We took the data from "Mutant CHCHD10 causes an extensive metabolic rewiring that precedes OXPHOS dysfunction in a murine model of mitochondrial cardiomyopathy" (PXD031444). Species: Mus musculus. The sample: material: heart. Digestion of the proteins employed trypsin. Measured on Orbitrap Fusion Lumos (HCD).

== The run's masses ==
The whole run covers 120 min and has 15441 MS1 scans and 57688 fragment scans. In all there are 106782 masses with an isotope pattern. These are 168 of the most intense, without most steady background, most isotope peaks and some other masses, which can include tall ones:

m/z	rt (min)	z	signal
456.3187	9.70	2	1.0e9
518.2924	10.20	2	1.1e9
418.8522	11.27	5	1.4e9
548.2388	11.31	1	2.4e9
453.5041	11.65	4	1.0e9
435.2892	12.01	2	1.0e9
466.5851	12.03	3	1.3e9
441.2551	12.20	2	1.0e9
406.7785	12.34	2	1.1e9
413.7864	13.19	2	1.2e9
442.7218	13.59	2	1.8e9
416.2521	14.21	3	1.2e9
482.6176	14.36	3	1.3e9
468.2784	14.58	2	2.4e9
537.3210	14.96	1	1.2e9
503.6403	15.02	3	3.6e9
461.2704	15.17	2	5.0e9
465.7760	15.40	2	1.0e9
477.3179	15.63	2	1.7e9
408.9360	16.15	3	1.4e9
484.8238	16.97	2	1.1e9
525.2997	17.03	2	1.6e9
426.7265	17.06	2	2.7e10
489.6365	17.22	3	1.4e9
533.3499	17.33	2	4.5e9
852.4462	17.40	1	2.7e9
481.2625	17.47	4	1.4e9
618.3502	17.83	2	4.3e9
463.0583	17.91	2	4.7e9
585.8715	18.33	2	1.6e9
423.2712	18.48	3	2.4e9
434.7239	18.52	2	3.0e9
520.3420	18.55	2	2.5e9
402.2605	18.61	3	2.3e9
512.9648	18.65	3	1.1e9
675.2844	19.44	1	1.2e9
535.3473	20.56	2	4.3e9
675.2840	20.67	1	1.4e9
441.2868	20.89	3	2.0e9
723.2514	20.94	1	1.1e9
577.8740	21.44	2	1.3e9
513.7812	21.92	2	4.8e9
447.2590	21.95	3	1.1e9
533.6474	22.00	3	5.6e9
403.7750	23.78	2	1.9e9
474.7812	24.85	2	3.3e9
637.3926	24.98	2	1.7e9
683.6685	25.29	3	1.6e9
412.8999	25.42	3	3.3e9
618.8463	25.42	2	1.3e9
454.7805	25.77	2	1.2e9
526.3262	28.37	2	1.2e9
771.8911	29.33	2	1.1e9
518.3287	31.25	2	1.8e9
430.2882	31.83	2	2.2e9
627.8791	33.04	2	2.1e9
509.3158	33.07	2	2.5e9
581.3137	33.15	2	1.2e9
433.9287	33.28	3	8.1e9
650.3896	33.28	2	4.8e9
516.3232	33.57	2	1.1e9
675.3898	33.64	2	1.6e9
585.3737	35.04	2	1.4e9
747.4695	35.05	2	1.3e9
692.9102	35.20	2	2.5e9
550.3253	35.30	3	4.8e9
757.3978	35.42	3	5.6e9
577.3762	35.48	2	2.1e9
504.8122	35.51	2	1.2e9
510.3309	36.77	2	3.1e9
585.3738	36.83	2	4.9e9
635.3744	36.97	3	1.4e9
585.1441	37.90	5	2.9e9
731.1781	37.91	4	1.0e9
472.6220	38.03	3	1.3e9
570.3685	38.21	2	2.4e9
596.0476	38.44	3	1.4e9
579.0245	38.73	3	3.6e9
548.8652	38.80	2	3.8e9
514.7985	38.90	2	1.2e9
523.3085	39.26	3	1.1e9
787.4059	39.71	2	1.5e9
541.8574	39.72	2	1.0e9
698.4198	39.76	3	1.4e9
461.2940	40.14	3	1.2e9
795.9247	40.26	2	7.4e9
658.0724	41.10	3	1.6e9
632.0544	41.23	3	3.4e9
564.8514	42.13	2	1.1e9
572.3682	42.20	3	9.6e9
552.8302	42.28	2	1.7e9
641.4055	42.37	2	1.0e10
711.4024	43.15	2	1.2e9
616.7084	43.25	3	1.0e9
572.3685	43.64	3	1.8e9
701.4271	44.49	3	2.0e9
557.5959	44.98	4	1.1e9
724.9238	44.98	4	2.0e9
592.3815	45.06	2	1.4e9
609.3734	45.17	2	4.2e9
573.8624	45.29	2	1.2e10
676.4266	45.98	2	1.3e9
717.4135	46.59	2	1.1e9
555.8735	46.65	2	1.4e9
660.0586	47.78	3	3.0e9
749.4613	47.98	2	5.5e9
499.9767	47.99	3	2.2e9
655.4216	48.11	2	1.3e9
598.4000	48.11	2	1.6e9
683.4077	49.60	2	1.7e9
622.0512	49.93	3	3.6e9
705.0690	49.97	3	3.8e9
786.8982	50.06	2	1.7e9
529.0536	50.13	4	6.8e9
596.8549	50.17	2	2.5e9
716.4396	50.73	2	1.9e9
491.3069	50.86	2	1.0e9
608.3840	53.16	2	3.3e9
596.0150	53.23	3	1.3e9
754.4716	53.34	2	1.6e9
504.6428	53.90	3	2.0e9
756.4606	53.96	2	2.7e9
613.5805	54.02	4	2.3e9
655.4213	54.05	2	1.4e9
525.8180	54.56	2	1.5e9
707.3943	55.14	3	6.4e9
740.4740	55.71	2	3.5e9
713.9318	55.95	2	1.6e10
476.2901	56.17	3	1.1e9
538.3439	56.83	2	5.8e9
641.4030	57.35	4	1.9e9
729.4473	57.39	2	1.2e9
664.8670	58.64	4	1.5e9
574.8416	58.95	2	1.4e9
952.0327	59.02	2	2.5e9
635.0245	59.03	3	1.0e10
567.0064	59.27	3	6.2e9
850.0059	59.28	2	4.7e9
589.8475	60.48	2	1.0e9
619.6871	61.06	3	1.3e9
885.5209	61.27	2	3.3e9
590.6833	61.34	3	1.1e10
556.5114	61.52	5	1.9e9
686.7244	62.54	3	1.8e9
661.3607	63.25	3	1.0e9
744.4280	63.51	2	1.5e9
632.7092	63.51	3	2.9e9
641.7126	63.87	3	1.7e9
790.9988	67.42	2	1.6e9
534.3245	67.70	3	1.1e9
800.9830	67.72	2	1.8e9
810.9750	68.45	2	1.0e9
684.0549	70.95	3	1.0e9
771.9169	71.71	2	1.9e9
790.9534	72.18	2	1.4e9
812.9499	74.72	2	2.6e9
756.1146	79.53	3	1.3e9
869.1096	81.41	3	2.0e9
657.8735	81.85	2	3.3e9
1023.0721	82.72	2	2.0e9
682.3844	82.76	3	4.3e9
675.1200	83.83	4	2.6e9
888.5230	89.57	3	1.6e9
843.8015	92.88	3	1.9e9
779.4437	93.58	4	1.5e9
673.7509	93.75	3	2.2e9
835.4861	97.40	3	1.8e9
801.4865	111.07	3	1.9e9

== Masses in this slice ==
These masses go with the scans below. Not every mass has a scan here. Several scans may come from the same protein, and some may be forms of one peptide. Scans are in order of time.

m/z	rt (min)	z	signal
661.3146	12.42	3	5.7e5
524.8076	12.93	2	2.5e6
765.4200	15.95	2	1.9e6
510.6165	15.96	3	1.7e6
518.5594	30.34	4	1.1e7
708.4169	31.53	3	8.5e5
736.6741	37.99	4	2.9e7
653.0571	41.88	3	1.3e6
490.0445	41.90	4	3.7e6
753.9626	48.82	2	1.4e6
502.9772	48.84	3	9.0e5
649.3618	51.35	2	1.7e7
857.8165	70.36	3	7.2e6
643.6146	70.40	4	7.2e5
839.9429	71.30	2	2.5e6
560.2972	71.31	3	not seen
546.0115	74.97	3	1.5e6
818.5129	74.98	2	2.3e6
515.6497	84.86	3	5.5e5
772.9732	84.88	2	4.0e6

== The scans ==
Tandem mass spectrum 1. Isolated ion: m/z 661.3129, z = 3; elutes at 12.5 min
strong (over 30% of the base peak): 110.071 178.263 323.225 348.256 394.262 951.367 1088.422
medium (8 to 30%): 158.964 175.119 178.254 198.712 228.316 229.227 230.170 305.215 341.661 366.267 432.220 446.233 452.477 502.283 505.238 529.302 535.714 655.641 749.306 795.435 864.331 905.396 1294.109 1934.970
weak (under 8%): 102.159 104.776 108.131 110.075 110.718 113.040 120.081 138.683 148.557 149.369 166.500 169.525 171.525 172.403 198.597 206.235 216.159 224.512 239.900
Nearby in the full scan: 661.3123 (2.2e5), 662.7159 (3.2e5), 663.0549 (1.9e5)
Leading candidate: (tmtpro)-QSFQVHSDEDNSER (confidence 99%)
Source protein: LYR motif-containing protein 9 (Lyrm9, Q3UN90)
Explained peaks:
| m/z | ion |
|---|---|
| 951.367 | y8 |
| 110.071 | Imm-H |
| 1088.422 | y9 |
| 505.238 | y4 |
| 795.435 | b4 |
| 749.306 | y6 |
| 864.331 | y7 |
| 305.215 | tag ion |
| 655.641 | prec-NH3+++ |
| 175.119 | y1 |
| 535.714 | y9-H2O++ |
| 120.081 | Imm-F |

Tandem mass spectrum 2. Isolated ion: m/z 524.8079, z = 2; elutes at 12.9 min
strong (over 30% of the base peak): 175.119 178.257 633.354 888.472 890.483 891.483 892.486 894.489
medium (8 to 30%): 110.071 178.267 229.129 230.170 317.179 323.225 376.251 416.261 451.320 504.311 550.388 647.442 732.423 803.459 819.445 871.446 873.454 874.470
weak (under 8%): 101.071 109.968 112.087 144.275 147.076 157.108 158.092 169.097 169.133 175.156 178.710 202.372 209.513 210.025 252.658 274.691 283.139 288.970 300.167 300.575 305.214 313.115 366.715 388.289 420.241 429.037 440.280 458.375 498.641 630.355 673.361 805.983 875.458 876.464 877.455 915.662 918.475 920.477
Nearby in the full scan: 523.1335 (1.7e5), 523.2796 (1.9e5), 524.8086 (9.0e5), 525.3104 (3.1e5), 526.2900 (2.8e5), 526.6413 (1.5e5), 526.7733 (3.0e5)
Leading candidate: (tmtpro)-AQEVAAR (confidence 95%)
Source protein: Uncharacterized protein (1810009N02Rik, Q9D927)
Explained peaks:
| m/z | ion |
|---|---|
| 175.119 | y1 |
| 633.354 | b3 |
| 803.459 | b5 |
| 416.261 | y4 |
| 376.251 | b1 |
| 732.423 | b4 |
| 229.129 | y2-NH3 |
| 504.311 | b2 |
| 300.167 | y3-NH3 |
| 305.214 | tag ion |
| 158.092 | y1-NH3 |
| 673.361 | y6 |
| 157.108 | y1-H2O |
| 101.071 | Imm-Q |
| 112.087 | Imm-R-NH3 |

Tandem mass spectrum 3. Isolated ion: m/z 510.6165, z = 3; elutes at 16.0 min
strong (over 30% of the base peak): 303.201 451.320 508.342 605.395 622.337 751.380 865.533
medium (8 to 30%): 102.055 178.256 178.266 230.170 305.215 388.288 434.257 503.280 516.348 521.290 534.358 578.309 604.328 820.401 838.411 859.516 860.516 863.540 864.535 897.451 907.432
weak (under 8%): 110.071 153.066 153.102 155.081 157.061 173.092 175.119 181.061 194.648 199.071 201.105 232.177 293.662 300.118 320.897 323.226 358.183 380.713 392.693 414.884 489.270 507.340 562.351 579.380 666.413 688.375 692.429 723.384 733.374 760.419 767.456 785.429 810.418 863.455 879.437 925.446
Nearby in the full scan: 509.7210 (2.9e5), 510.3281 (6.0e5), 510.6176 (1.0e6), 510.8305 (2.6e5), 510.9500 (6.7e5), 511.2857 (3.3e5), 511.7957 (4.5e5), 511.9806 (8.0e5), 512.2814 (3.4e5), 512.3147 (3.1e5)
Leading candidate: (tmtpro)-ESTESSPGK(tmtpro) (confidence 99%)
Source protein: ADP-sugar pyrophosphatase (Nudt5, Q9JKX6)
Explained peaks:
| m/z | ion |
|---|---|
| 508.342 | y2 |
| 303.201 | y3++ |
| 605.395 | y3 |
| 451.320 | y1 |
| 751.380 | b4 |
| 622.337 | b3 |
| 434.257 | b1 |
| 604.328 | b3-H2O |
| 820.401 | b5-H2O |
| 305.215 | tag ion |
| 838.411 | b5 |
| 521.290 | b2 |
| 102.055 | Imm-E |
| 503.280 | b2-H2O |
| 907.432 | b6-H2O |
| 897.451 | a6 |
| 925.446 | b6 |
| 155.081 | int PG |
| 723.384 | a4 |
| 810.418 | a5 |
| 733.374 | b4-H2O |
| 692.429 | y4 |

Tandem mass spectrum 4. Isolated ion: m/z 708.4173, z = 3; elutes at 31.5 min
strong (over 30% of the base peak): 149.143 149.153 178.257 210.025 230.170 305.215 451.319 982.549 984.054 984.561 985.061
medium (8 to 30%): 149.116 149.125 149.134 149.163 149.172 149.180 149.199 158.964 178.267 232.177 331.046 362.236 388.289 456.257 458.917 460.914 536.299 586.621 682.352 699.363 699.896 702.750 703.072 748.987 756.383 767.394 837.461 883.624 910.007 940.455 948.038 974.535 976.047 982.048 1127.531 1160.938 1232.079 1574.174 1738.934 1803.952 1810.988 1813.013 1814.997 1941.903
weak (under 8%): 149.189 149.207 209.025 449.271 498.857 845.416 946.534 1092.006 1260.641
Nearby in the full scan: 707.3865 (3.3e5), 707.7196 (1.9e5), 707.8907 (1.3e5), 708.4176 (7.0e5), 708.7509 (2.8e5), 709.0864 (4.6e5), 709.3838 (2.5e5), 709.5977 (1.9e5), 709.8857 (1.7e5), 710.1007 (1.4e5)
Leading candidate: (tmtpro)-GSSYGNQELK(tmtpro)K(tmtpro) (confidence 90%)
Source protein: 1-acyl-sn-glycerol-3-phosphate acyltransferase gamma (Agpat3, Q9D517)
Explained peaks:
| m/z | ion |
|---|---|
| 451.319 | y1 |
| 305.215 | tag ion |
| 1127.531 | b8 |
| 883.624 | y2 |
| 699.363 | b4 |
| 536.299 | b3 |
| 756.383 | b5 |
| 362.236 | b1 |
| 449.271 | b2 |
| 498.857 | y3++ |

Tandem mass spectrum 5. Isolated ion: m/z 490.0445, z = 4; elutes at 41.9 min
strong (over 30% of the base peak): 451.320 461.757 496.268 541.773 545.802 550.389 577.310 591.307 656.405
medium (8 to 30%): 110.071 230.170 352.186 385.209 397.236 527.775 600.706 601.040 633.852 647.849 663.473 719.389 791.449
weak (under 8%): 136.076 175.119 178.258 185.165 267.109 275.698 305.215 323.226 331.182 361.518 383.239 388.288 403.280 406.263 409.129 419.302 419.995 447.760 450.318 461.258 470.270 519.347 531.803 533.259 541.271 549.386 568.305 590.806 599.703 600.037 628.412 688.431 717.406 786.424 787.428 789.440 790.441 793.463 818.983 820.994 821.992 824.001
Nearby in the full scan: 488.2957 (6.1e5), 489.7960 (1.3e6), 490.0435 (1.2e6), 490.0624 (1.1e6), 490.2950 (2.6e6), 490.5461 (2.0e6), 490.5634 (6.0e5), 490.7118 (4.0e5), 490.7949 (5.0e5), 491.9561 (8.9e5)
Leading candidate: (tmtpro)-TLHHEC(cam)VILVK(tmtpro) (confidence 99%)
Source protein: ADP-sugar pyrophosphatase (Nudt5, Q9JKX6)
Explained peaks:
| m/z | ion |
|---|---|
| 451.320 | y1 |
| 541.773 | b6++ |
| 591.307 | b7++ |
| 461.757 | b5++ |
| 550.389 | y2 |
| 656.405 | b3 |
| 647.849 | b8++ |
| 663.473 | y3 |
| 397.236 | b4++ |
| 110.071 | Imm-H |
| 305.215 | tag ion |
| 361.518 | b6+++ |
| 628.412 | a3 |
| 793.463 | b4 |
| 519.347 | b2 |
| 267.109 | int HE |
| 275.698 | y2++ |
| 406.263 | b1 |

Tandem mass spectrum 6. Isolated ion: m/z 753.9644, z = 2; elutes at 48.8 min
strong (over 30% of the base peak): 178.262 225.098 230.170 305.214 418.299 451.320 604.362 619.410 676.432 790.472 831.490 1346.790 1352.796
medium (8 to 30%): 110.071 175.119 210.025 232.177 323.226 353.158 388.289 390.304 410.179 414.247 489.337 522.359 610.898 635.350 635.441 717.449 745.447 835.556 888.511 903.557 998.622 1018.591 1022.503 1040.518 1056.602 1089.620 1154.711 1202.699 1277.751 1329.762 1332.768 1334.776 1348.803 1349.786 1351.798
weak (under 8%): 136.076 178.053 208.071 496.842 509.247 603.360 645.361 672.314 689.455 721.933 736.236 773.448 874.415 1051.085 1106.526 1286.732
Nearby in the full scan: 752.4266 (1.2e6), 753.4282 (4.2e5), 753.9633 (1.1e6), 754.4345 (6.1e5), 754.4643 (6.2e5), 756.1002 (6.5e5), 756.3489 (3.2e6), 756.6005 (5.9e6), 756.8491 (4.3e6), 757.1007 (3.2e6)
Leading candidate: (tmtpro)-LADINGPAK(tmtpro) (confidence 99%)
Source protein: cGMP-inhibited 3',5'-cyclic phosphodiesterase 3A (Pde3a, Q9Z0X4) (or a close relative)
Explained peaks:
| m/z | ion |
|---|---|
| 604.362 | b3 |
| 451.320 | y1 |
| 676.432 | y4 |
| 418.299 | b1 |
| 790.472 | y5 |
| 305.214 | tag ion |
| 619.410 | y3 |
| 831.490 | b5 |
| 717.449 | b4 |
| 1089.620 | y8 |
| 903.557 | y6 |
| 888.511 | b6 |
| 522.359 | y2 |
| 745.447 | prec-NH3++ |
| 1018.591 | y7 |
| 390.304 | a1 |
| 489.337 | b2 |
| 1056.602 | b8 |
| 773.448 | y5-NH3 |
| 689.455 | a4 |

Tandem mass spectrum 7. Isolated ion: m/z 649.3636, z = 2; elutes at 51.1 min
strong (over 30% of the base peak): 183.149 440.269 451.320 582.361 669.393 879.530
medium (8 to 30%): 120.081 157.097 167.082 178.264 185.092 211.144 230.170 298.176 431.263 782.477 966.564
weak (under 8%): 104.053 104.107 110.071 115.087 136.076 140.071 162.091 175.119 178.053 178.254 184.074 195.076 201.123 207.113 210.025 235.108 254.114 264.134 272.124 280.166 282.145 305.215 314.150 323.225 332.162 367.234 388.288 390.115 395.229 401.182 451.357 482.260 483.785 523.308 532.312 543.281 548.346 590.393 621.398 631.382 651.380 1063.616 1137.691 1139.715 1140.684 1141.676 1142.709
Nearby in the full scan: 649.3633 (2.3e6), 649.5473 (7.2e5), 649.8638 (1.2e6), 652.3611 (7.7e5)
Leading candidate: FSPSPLSMK(tmtpro) (confidence 99%)
Source protein: [Pyruvate dehydrogenase (acetyl-transferring)] kinase isozyme 1, mitochondrial (Pdk1, Q8BFP9) (or a close relative)
Explained peaks:
| m/z | ion |
|---|---|
| 669.393 | y3 |
| 451.320 | y1 |
| 879.530 | y5 |
| 440.269 | y5++ |
| 582.361 | y2 |
| 183.149 | int PL-CO |
| 782.477 | y4 |
| 185.092 | int SP |
| 211.144 | int PL |
| 298.176 | int SPL |
| 157.097 | int SP-CO |
| 966.564 | y6 |
| 167.082 | int SP-H2O |
| 120.081 | Imm-F |
| 431.263 | y5-H2O++ |
| 280.166 | int SPL-H2O |
| 305.215 | tag ion |
| 483.785 | y6++ |
| 207.113 | a2 |
| 532.312 | y7++ |
| 264.134 | int PSP-H2O |
| 395.229 | int PSPL |
| 235.108 | b2 |
| 272.124 | int SPS |
| 1063.616 | y7 |
| 254.114 | int SPS-H2O |
| 314.150 | b3-H2O |
| 282.145 | int PSP |
| 482.260 | int PSPLS |
| 651.380 | y3-H2O |
| 523.308 | y7-H2O++ |
| 401.182 | b4-H2O |
| 201.123 | int LS |
| 332.162 | b3 |
| 104.053 | Imm-M |

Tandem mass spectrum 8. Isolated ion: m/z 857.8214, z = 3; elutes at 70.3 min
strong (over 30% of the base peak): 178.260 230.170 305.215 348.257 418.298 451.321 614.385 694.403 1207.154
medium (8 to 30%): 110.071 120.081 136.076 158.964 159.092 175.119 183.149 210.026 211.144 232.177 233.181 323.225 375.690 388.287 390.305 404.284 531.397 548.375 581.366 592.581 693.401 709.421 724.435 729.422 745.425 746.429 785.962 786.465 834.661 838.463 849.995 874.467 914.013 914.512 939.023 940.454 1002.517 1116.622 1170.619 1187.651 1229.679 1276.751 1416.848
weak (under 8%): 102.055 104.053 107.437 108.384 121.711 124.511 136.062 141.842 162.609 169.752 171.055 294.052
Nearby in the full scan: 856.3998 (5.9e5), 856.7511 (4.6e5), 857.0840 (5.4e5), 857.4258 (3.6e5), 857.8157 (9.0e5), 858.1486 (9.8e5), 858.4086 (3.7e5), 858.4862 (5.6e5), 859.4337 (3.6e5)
Leading candidate: (tmtpro)-LYQEK(tmtpro)DALQEMYK(tmtpro) (confidence 90%)
Source protein: 1-acyl-sn-glycerol-3-phosphate acyltransferase gamma (Agpat3, Q9D517)
Explained peaks:
| m/z | ion |
|---|---|
| 451.321 | y1 |
| 305.215 | tag ion |
| 614.385 | y2 |
| 418.298 | b1 |
| 914.512 | b10++ isotope |
| 693.401 | b6++ |
| 390.305 | a1 |
| 745.425 | y3 |
| 874.467 | y4 |
| 914.013 | b10++ |
| 1002.517 | y5 |
| 581.366 | b2 |
| 838.463 | b4 |
| 709.421 | b3 |
| 136.076 | Imm-Y |
| 104.053 | Imm-M |
| 102.055 | Imm-E |

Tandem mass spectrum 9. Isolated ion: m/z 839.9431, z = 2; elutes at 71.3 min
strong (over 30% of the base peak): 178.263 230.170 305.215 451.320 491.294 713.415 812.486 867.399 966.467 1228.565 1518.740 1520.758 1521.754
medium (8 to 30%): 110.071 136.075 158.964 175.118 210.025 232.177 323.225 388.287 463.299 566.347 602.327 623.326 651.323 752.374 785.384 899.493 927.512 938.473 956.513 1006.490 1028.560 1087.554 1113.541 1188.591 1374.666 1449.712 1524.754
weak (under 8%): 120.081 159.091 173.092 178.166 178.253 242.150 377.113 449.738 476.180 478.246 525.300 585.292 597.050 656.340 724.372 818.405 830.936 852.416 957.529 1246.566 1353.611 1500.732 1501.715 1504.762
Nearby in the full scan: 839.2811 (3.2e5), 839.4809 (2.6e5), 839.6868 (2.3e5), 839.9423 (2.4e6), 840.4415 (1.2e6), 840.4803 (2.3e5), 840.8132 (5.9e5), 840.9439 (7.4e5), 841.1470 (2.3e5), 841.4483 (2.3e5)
Leading candidate: (tmtpro)-WC(cam)TDVFDK(tmtpro) (confidence 99%)
Source protein: Heat shock 70 kDa protein 12A (Hspa12a, Q8K0U4)
Explained peaks:
| m/z | ion |
|---|---|
| 867.399 | b4 |
| 451.320 | y1 |
| 491.294 | b1 |
| 305.215 | tag ion |
| 1228.565 | b7 |
| 713.415 | y3 |
| 812.486 | y4 |
| 966.467 | b5 |
| 463.299 | a1 |
| 566.347 | y2 |
| 1188.591 | y7 |
| 651.323 | b2 |
| 1113.541 | b6 |
| 927.512 | y5 |
| 1028.560 | y6 |
| 623.326 | a2 |
| 938.473 | a5 |
| 752.374 | b3 |
| 120.081 | Imm-F |
| 830.936 | prec-H2O++ |
| 724.372 | a3 |
| 159.091 | Imm-W |
| 377.113 | int C(cam)TD |
| 476.180 | int C(cam)TDV |

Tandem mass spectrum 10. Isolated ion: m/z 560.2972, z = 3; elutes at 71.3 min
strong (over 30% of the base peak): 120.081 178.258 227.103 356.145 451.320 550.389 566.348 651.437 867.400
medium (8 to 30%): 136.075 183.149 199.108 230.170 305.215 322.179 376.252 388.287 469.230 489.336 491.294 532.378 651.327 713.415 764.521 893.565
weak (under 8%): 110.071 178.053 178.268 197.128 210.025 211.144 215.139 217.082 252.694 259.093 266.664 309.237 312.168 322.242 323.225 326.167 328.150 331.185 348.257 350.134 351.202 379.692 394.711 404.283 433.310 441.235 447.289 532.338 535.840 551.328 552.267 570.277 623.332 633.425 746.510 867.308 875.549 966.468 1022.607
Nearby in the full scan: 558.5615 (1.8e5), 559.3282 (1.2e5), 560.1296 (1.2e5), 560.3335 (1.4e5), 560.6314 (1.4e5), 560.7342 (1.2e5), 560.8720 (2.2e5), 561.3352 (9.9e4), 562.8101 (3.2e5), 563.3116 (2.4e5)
Same neutral mass as scan 9, in a different charge state and at about the same time. The peaks in common include that scan's b1, b2, b4, b5, y1, y2 and y3.
Leading candidate: (tmtpro)-WC(cam)TDVFDK(tmtpro) (confidence 99%)
Source protein: Heat shock 70 kDa protein 12A (Hspa12a, Q8K0U4)
Explained peaks:
| m/z | ion |
|---|---|
| 451.320 | y1 |
| 867.400 | b4 |
| 566.348 | y2 |
| 120.081 | Imm-F |
| 713.415 | y3 |
| 305.215 | tag ion |
| 491.294 | b1 |
| 651.327 | b2 |
| 433.310 | y1-H2O |
| 966.468 | b5 |
| 623.332 | a2 |

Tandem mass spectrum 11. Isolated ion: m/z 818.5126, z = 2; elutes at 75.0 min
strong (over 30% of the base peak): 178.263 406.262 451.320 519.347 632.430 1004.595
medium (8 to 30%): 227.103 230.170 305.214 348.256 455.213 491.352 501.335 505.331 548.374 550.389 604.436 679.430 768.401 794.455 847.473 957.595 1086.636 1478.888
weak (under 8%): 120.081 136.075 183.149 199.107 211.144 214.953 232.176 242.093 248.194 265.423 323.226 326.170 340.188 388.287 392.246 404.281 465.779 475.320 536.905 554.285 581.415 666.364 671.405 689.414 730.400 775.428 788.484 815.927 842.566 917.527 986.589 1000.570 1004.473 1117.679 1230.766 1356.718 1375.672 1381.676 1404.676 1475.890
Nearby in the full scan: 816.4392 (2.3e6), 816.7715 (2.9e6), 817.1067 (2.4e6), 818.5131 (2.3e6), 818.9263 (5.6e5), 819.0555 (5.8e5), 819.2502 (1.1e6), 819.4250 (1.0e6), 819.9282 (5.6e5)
Leading candidate: (tmtpro)-TLIPLDEVK(tmtpro) (confidence 99%)
Source protein: Importin-4 (Ipo4, Q8VI75)
Explained peaks:
| m/z | ion |
|---|---|
| 1004.595 | y6 |
| 632.430 | b3 |
| 519.347 | b2 |
| 451.320 | y1 |
| 406.262 | b1 |
| 679.430 | y3 |
| 305.214 | tag ion |
| 604.436 | a3 |
| 550.389 | y2 |
| 501.335 | b2-H2O |
| 455.213 | int PLDE |
| 1086.636 | b7 |
| 794.455 | y4 |
| 491.352 | a2 |
| 957.595 | b6 |
| 1117.679 | y7 |
| 183.149 | int IP-CO |
| 211.144 | int IP |
| 842.566 | b5 |
| 554.285 | int PLDEV |
| 986.589 | y6-H2O |
| 1230.766 | y8 |
| 326.170 | int PLD |

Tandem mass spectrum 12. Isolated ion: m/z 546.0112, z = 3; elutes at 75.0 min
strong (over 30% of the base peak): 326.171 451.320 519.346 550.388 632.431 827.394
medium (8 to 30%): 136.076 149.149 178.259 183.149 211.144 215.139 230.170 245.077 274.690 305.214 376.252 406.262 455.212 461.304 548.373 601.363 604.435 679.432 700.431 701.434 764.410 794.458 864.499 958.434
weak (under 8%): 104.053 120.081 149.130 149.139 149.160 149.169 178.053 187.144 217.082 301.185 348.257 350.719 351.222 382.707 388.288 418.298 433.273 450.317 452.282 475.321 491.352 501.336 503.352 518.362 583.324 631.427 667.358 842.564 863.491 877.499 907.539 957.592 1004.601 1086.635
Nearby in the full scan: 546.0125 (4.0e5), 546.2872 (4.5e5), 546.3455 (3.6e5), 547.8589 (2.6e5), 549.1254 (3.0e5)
The same neutral mass as scan 11, at another charge and at about the same time. The peaks in common include that scan's b5, b6, b7, y1, y2, y3, y4 and y6.
Leading candidate: (tmtpro)-TLIPLDEVK(tmtpro) (confidence 99%)
Source protein: Importin-4 (Ipo4, Q8VI75)
Explained peaks:
| m/z | ion |
|---|---|
| 632.431 | b3 |
| 451.320 | y1 |
| 519.346 | b2 |
| 326.171 | int PLD |
| 550.388 | y2 |
| 183.149 | int IP-CO |
| 794.458 | y4 |
| 406.262 | b1 |
| 455.212 | int PLDE |
| 604.435 | a3 |
| 679.432 | y3 |
| 305.214 | tag ion |
| 211.144 | int IP |
| 245.077 | int DE |
| 501.336 | b2-H2O |
| 907.539 | y5 |
| 842.564 | b5 |
| 1086.635 | b7 |
| 957.592 | b6 |
| 491.352 | a2 |
| 217.082 | int DE-CO |
| 1004.601 | y6 |

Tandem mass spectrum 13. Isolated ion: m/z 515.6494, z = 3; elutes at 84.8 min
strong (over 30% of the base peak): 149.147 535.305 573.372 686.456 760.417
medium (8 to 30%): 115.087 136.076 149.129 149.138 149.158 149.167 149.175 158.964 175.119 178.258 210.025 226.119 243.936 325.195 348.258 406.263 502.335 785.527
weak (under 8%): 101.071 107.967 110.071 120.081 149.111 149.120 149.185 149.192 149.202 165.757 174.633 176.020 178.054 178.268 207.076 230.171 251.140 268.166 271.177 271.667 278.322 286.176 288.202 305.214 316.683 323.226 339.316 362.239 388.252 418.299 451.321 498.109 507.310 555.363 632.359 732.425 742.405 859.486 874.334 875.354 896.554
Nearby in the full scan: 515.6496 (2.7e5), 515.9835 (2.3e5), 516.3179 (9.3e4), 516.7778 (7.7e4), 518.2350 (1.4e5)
Leading candidate: (tmtpro)-TEPQVLATLLR (confidence 99%)
Source protein: Importin-4 (Ipo4, Q8VI75)
Explained peaks:
| m/z | ion |
|---|---|
| 535.305 | b2 |
| 573.372 | y5 |
| 760.417 | b4 |
| 686.456 | y6 |
| 785.527 | y7 |
| 226.119 | int PQ |
| 502.335 | y4 |
| 406.263 | b1 |
| 175.119 | y1 |
| 859.486 | b5 |
| 632.359 | b3 |
| 288.202 | y2 |
| 268.166 | int LAT-H2O |
| 507.310 | a2 |
| 271.177 | y2-NH3 |
| 742.405 | b4-H2O |
| 732.425 | a4 |
| 286.176 | int LAT |
| 101.071 | Imm-Q |
| 305.214 | tag ion |
| 555.363 | y5-H2O |
| 896.554 | y8-NH3 |

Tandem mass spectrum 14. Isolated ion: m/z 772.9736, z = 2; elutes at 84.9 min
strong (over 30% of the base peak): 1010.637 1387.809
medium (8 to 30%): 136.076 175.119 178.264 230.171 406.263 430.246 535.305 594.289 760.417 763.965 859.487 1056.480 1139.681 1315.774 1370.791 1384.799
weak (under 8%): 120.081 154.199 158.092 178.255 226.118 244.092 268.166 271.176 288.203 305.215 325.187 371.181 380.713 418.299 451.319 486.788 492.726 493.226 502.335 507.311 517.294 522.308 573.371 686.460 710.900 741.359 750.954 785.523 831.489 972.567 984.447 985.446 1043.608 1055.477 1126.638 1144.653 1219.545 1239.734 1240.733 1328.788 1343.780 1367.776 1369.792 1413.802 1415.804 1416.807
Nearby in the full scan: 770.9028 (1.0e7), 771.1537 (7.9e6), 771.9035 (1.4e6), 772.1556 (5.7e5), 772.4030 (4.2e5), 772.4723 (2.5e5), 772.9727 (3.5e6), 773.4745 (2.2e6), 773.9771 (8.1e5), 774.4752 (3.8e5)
The same neutral mass as scan 13, in a different charge state and at about the same time. The peaks in common include scan 13's b4, b5, y1, y2, y4, y5, y6 and y7.
Leading candidate: (tmtpro)-TEPQVLATLLR (confidence 99%)
Source protein: Importin-4 (Ipo4, Q8VI75)
Explained peaks:
| m/z | ion |
|---|---|
| 1010.637 | y9 |
| 535.305 | b2 |
| 175.119 | y1 |
| 859.487 | b5 |
| 760.417 | b4 |
| 1139.681 | y10 |
| 763.965 | prec-H2O++ |
| 406.263 | b1 |
| 305.215 | tag ion |
| 972.567 | b6 |
| 686.460 | y6 |
| 1043.608 | b7 |
| 507.311 | a2 |
| 502.335 | y4 |
| 1144.653 | b8 |
| 325.187 | int PQV |
| 1126.638 | b8-H2O |
| 271.176 | y2-NH3 |
| 785.523 | y7 |
| 573.371 | y5 |
| 158.092 | y1-NH3 |
| 831.489 | a5 |
| 1239.734 | b9-H2O |
| 288.203 | y2 |
| 517.294 | b2-H2O |

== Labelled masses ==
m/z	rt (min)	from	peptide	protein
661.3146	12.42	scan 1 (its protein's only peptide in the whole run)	(tmtpro)-QSFQVHSDEDNSER	Lyrm9 (rests on one peptide)
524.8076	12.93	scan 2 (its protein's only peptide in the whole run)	(tmtpro)-AQEVAAR	Uncharacterized protein (Q9D927) (rests on one peptide)
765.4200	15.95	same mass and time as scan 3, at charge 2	(tmtpro)-ESTESSPGK(tmtpro)	Nudt5
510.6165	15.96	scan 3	(tmtpro)-ESTESSPGK(tmtpro)	Nudt5
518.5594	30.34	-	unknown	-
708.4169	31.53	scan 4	(tmtpro)-GSSYGNQELK(tmtpro)K(tmtpro)	Agpat3
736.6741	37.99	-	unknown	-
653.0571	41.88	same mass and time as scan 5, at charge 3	(tmtpro)-TLHHEC(cam)VILVK(tmtpro)	Nudt5
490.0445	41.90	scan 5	(tmtpro)-TLHHEC(cam)VILVK(tmtpro)	Nudt5
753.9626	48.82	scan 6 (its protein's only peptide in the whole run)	(tmtpro)-LADINGPAK(tmtpro)	Pde3a (or a close relative) (rests on one peptide)
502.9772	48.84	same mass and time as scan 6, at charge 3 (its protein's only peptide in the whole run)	(tmtpro)-LADINGPAK(tmtpro)	Pde3a (or a close relative) (rests on one peptide)
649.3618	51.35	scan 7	FSPSPLSMK(tmtpro)	Pdk1 (or a close relative)
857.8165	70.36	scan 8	(tmtpro)-LYQEK(tmtpro)DALQEMYK(tmtpro)	Agpat3
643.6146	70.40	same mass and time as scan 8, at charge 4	(tmtpro)-LYQEK(tmtpro)DALQEMYK(tmtpro)	Agpat3
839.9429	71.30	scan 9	(tmtpro)-WC(cam)TDVFDK(tmtpro)	Hspa12a
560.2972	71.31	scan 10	(tmtpro)-WC(cam)TDVFDK(tmtpro)	Hspa12a
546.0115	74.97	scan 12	(tmtpro)-TLIPLDEVK(tmtpro)	Ipo4
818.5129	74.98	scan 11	(tmtpro)-TLIPLDEVK(tmtpro)	Ipo4
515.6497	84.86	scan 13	(tmtpro)-TEPQVLATLLR	Ipo4
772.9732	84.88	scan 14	(tmtpro)-TEPQVLATLLR	Ipo4

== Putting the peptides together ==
- Scans 3 and 5: 2 peptides of ADP-sugar pyrophosphatase (Nudt5, Q9JKX6). These scans cover residues 5-13 and 70-80 of its 218 residues.
- Scans 4 and 8: 2 peptides of 1-acyl-sn-glycerol-3-phosphate acyltransferase gamma (Agpat3, Q9D517). These scans cover residues 277-289 and 364-374 of its 376 residues.
- Scans 11, 12, 13 and 14: 2 peptides of Importin-4 (Ipo4, Q8VI75). These scans cover residues 212-220 and 978-988 of its 1082 residues.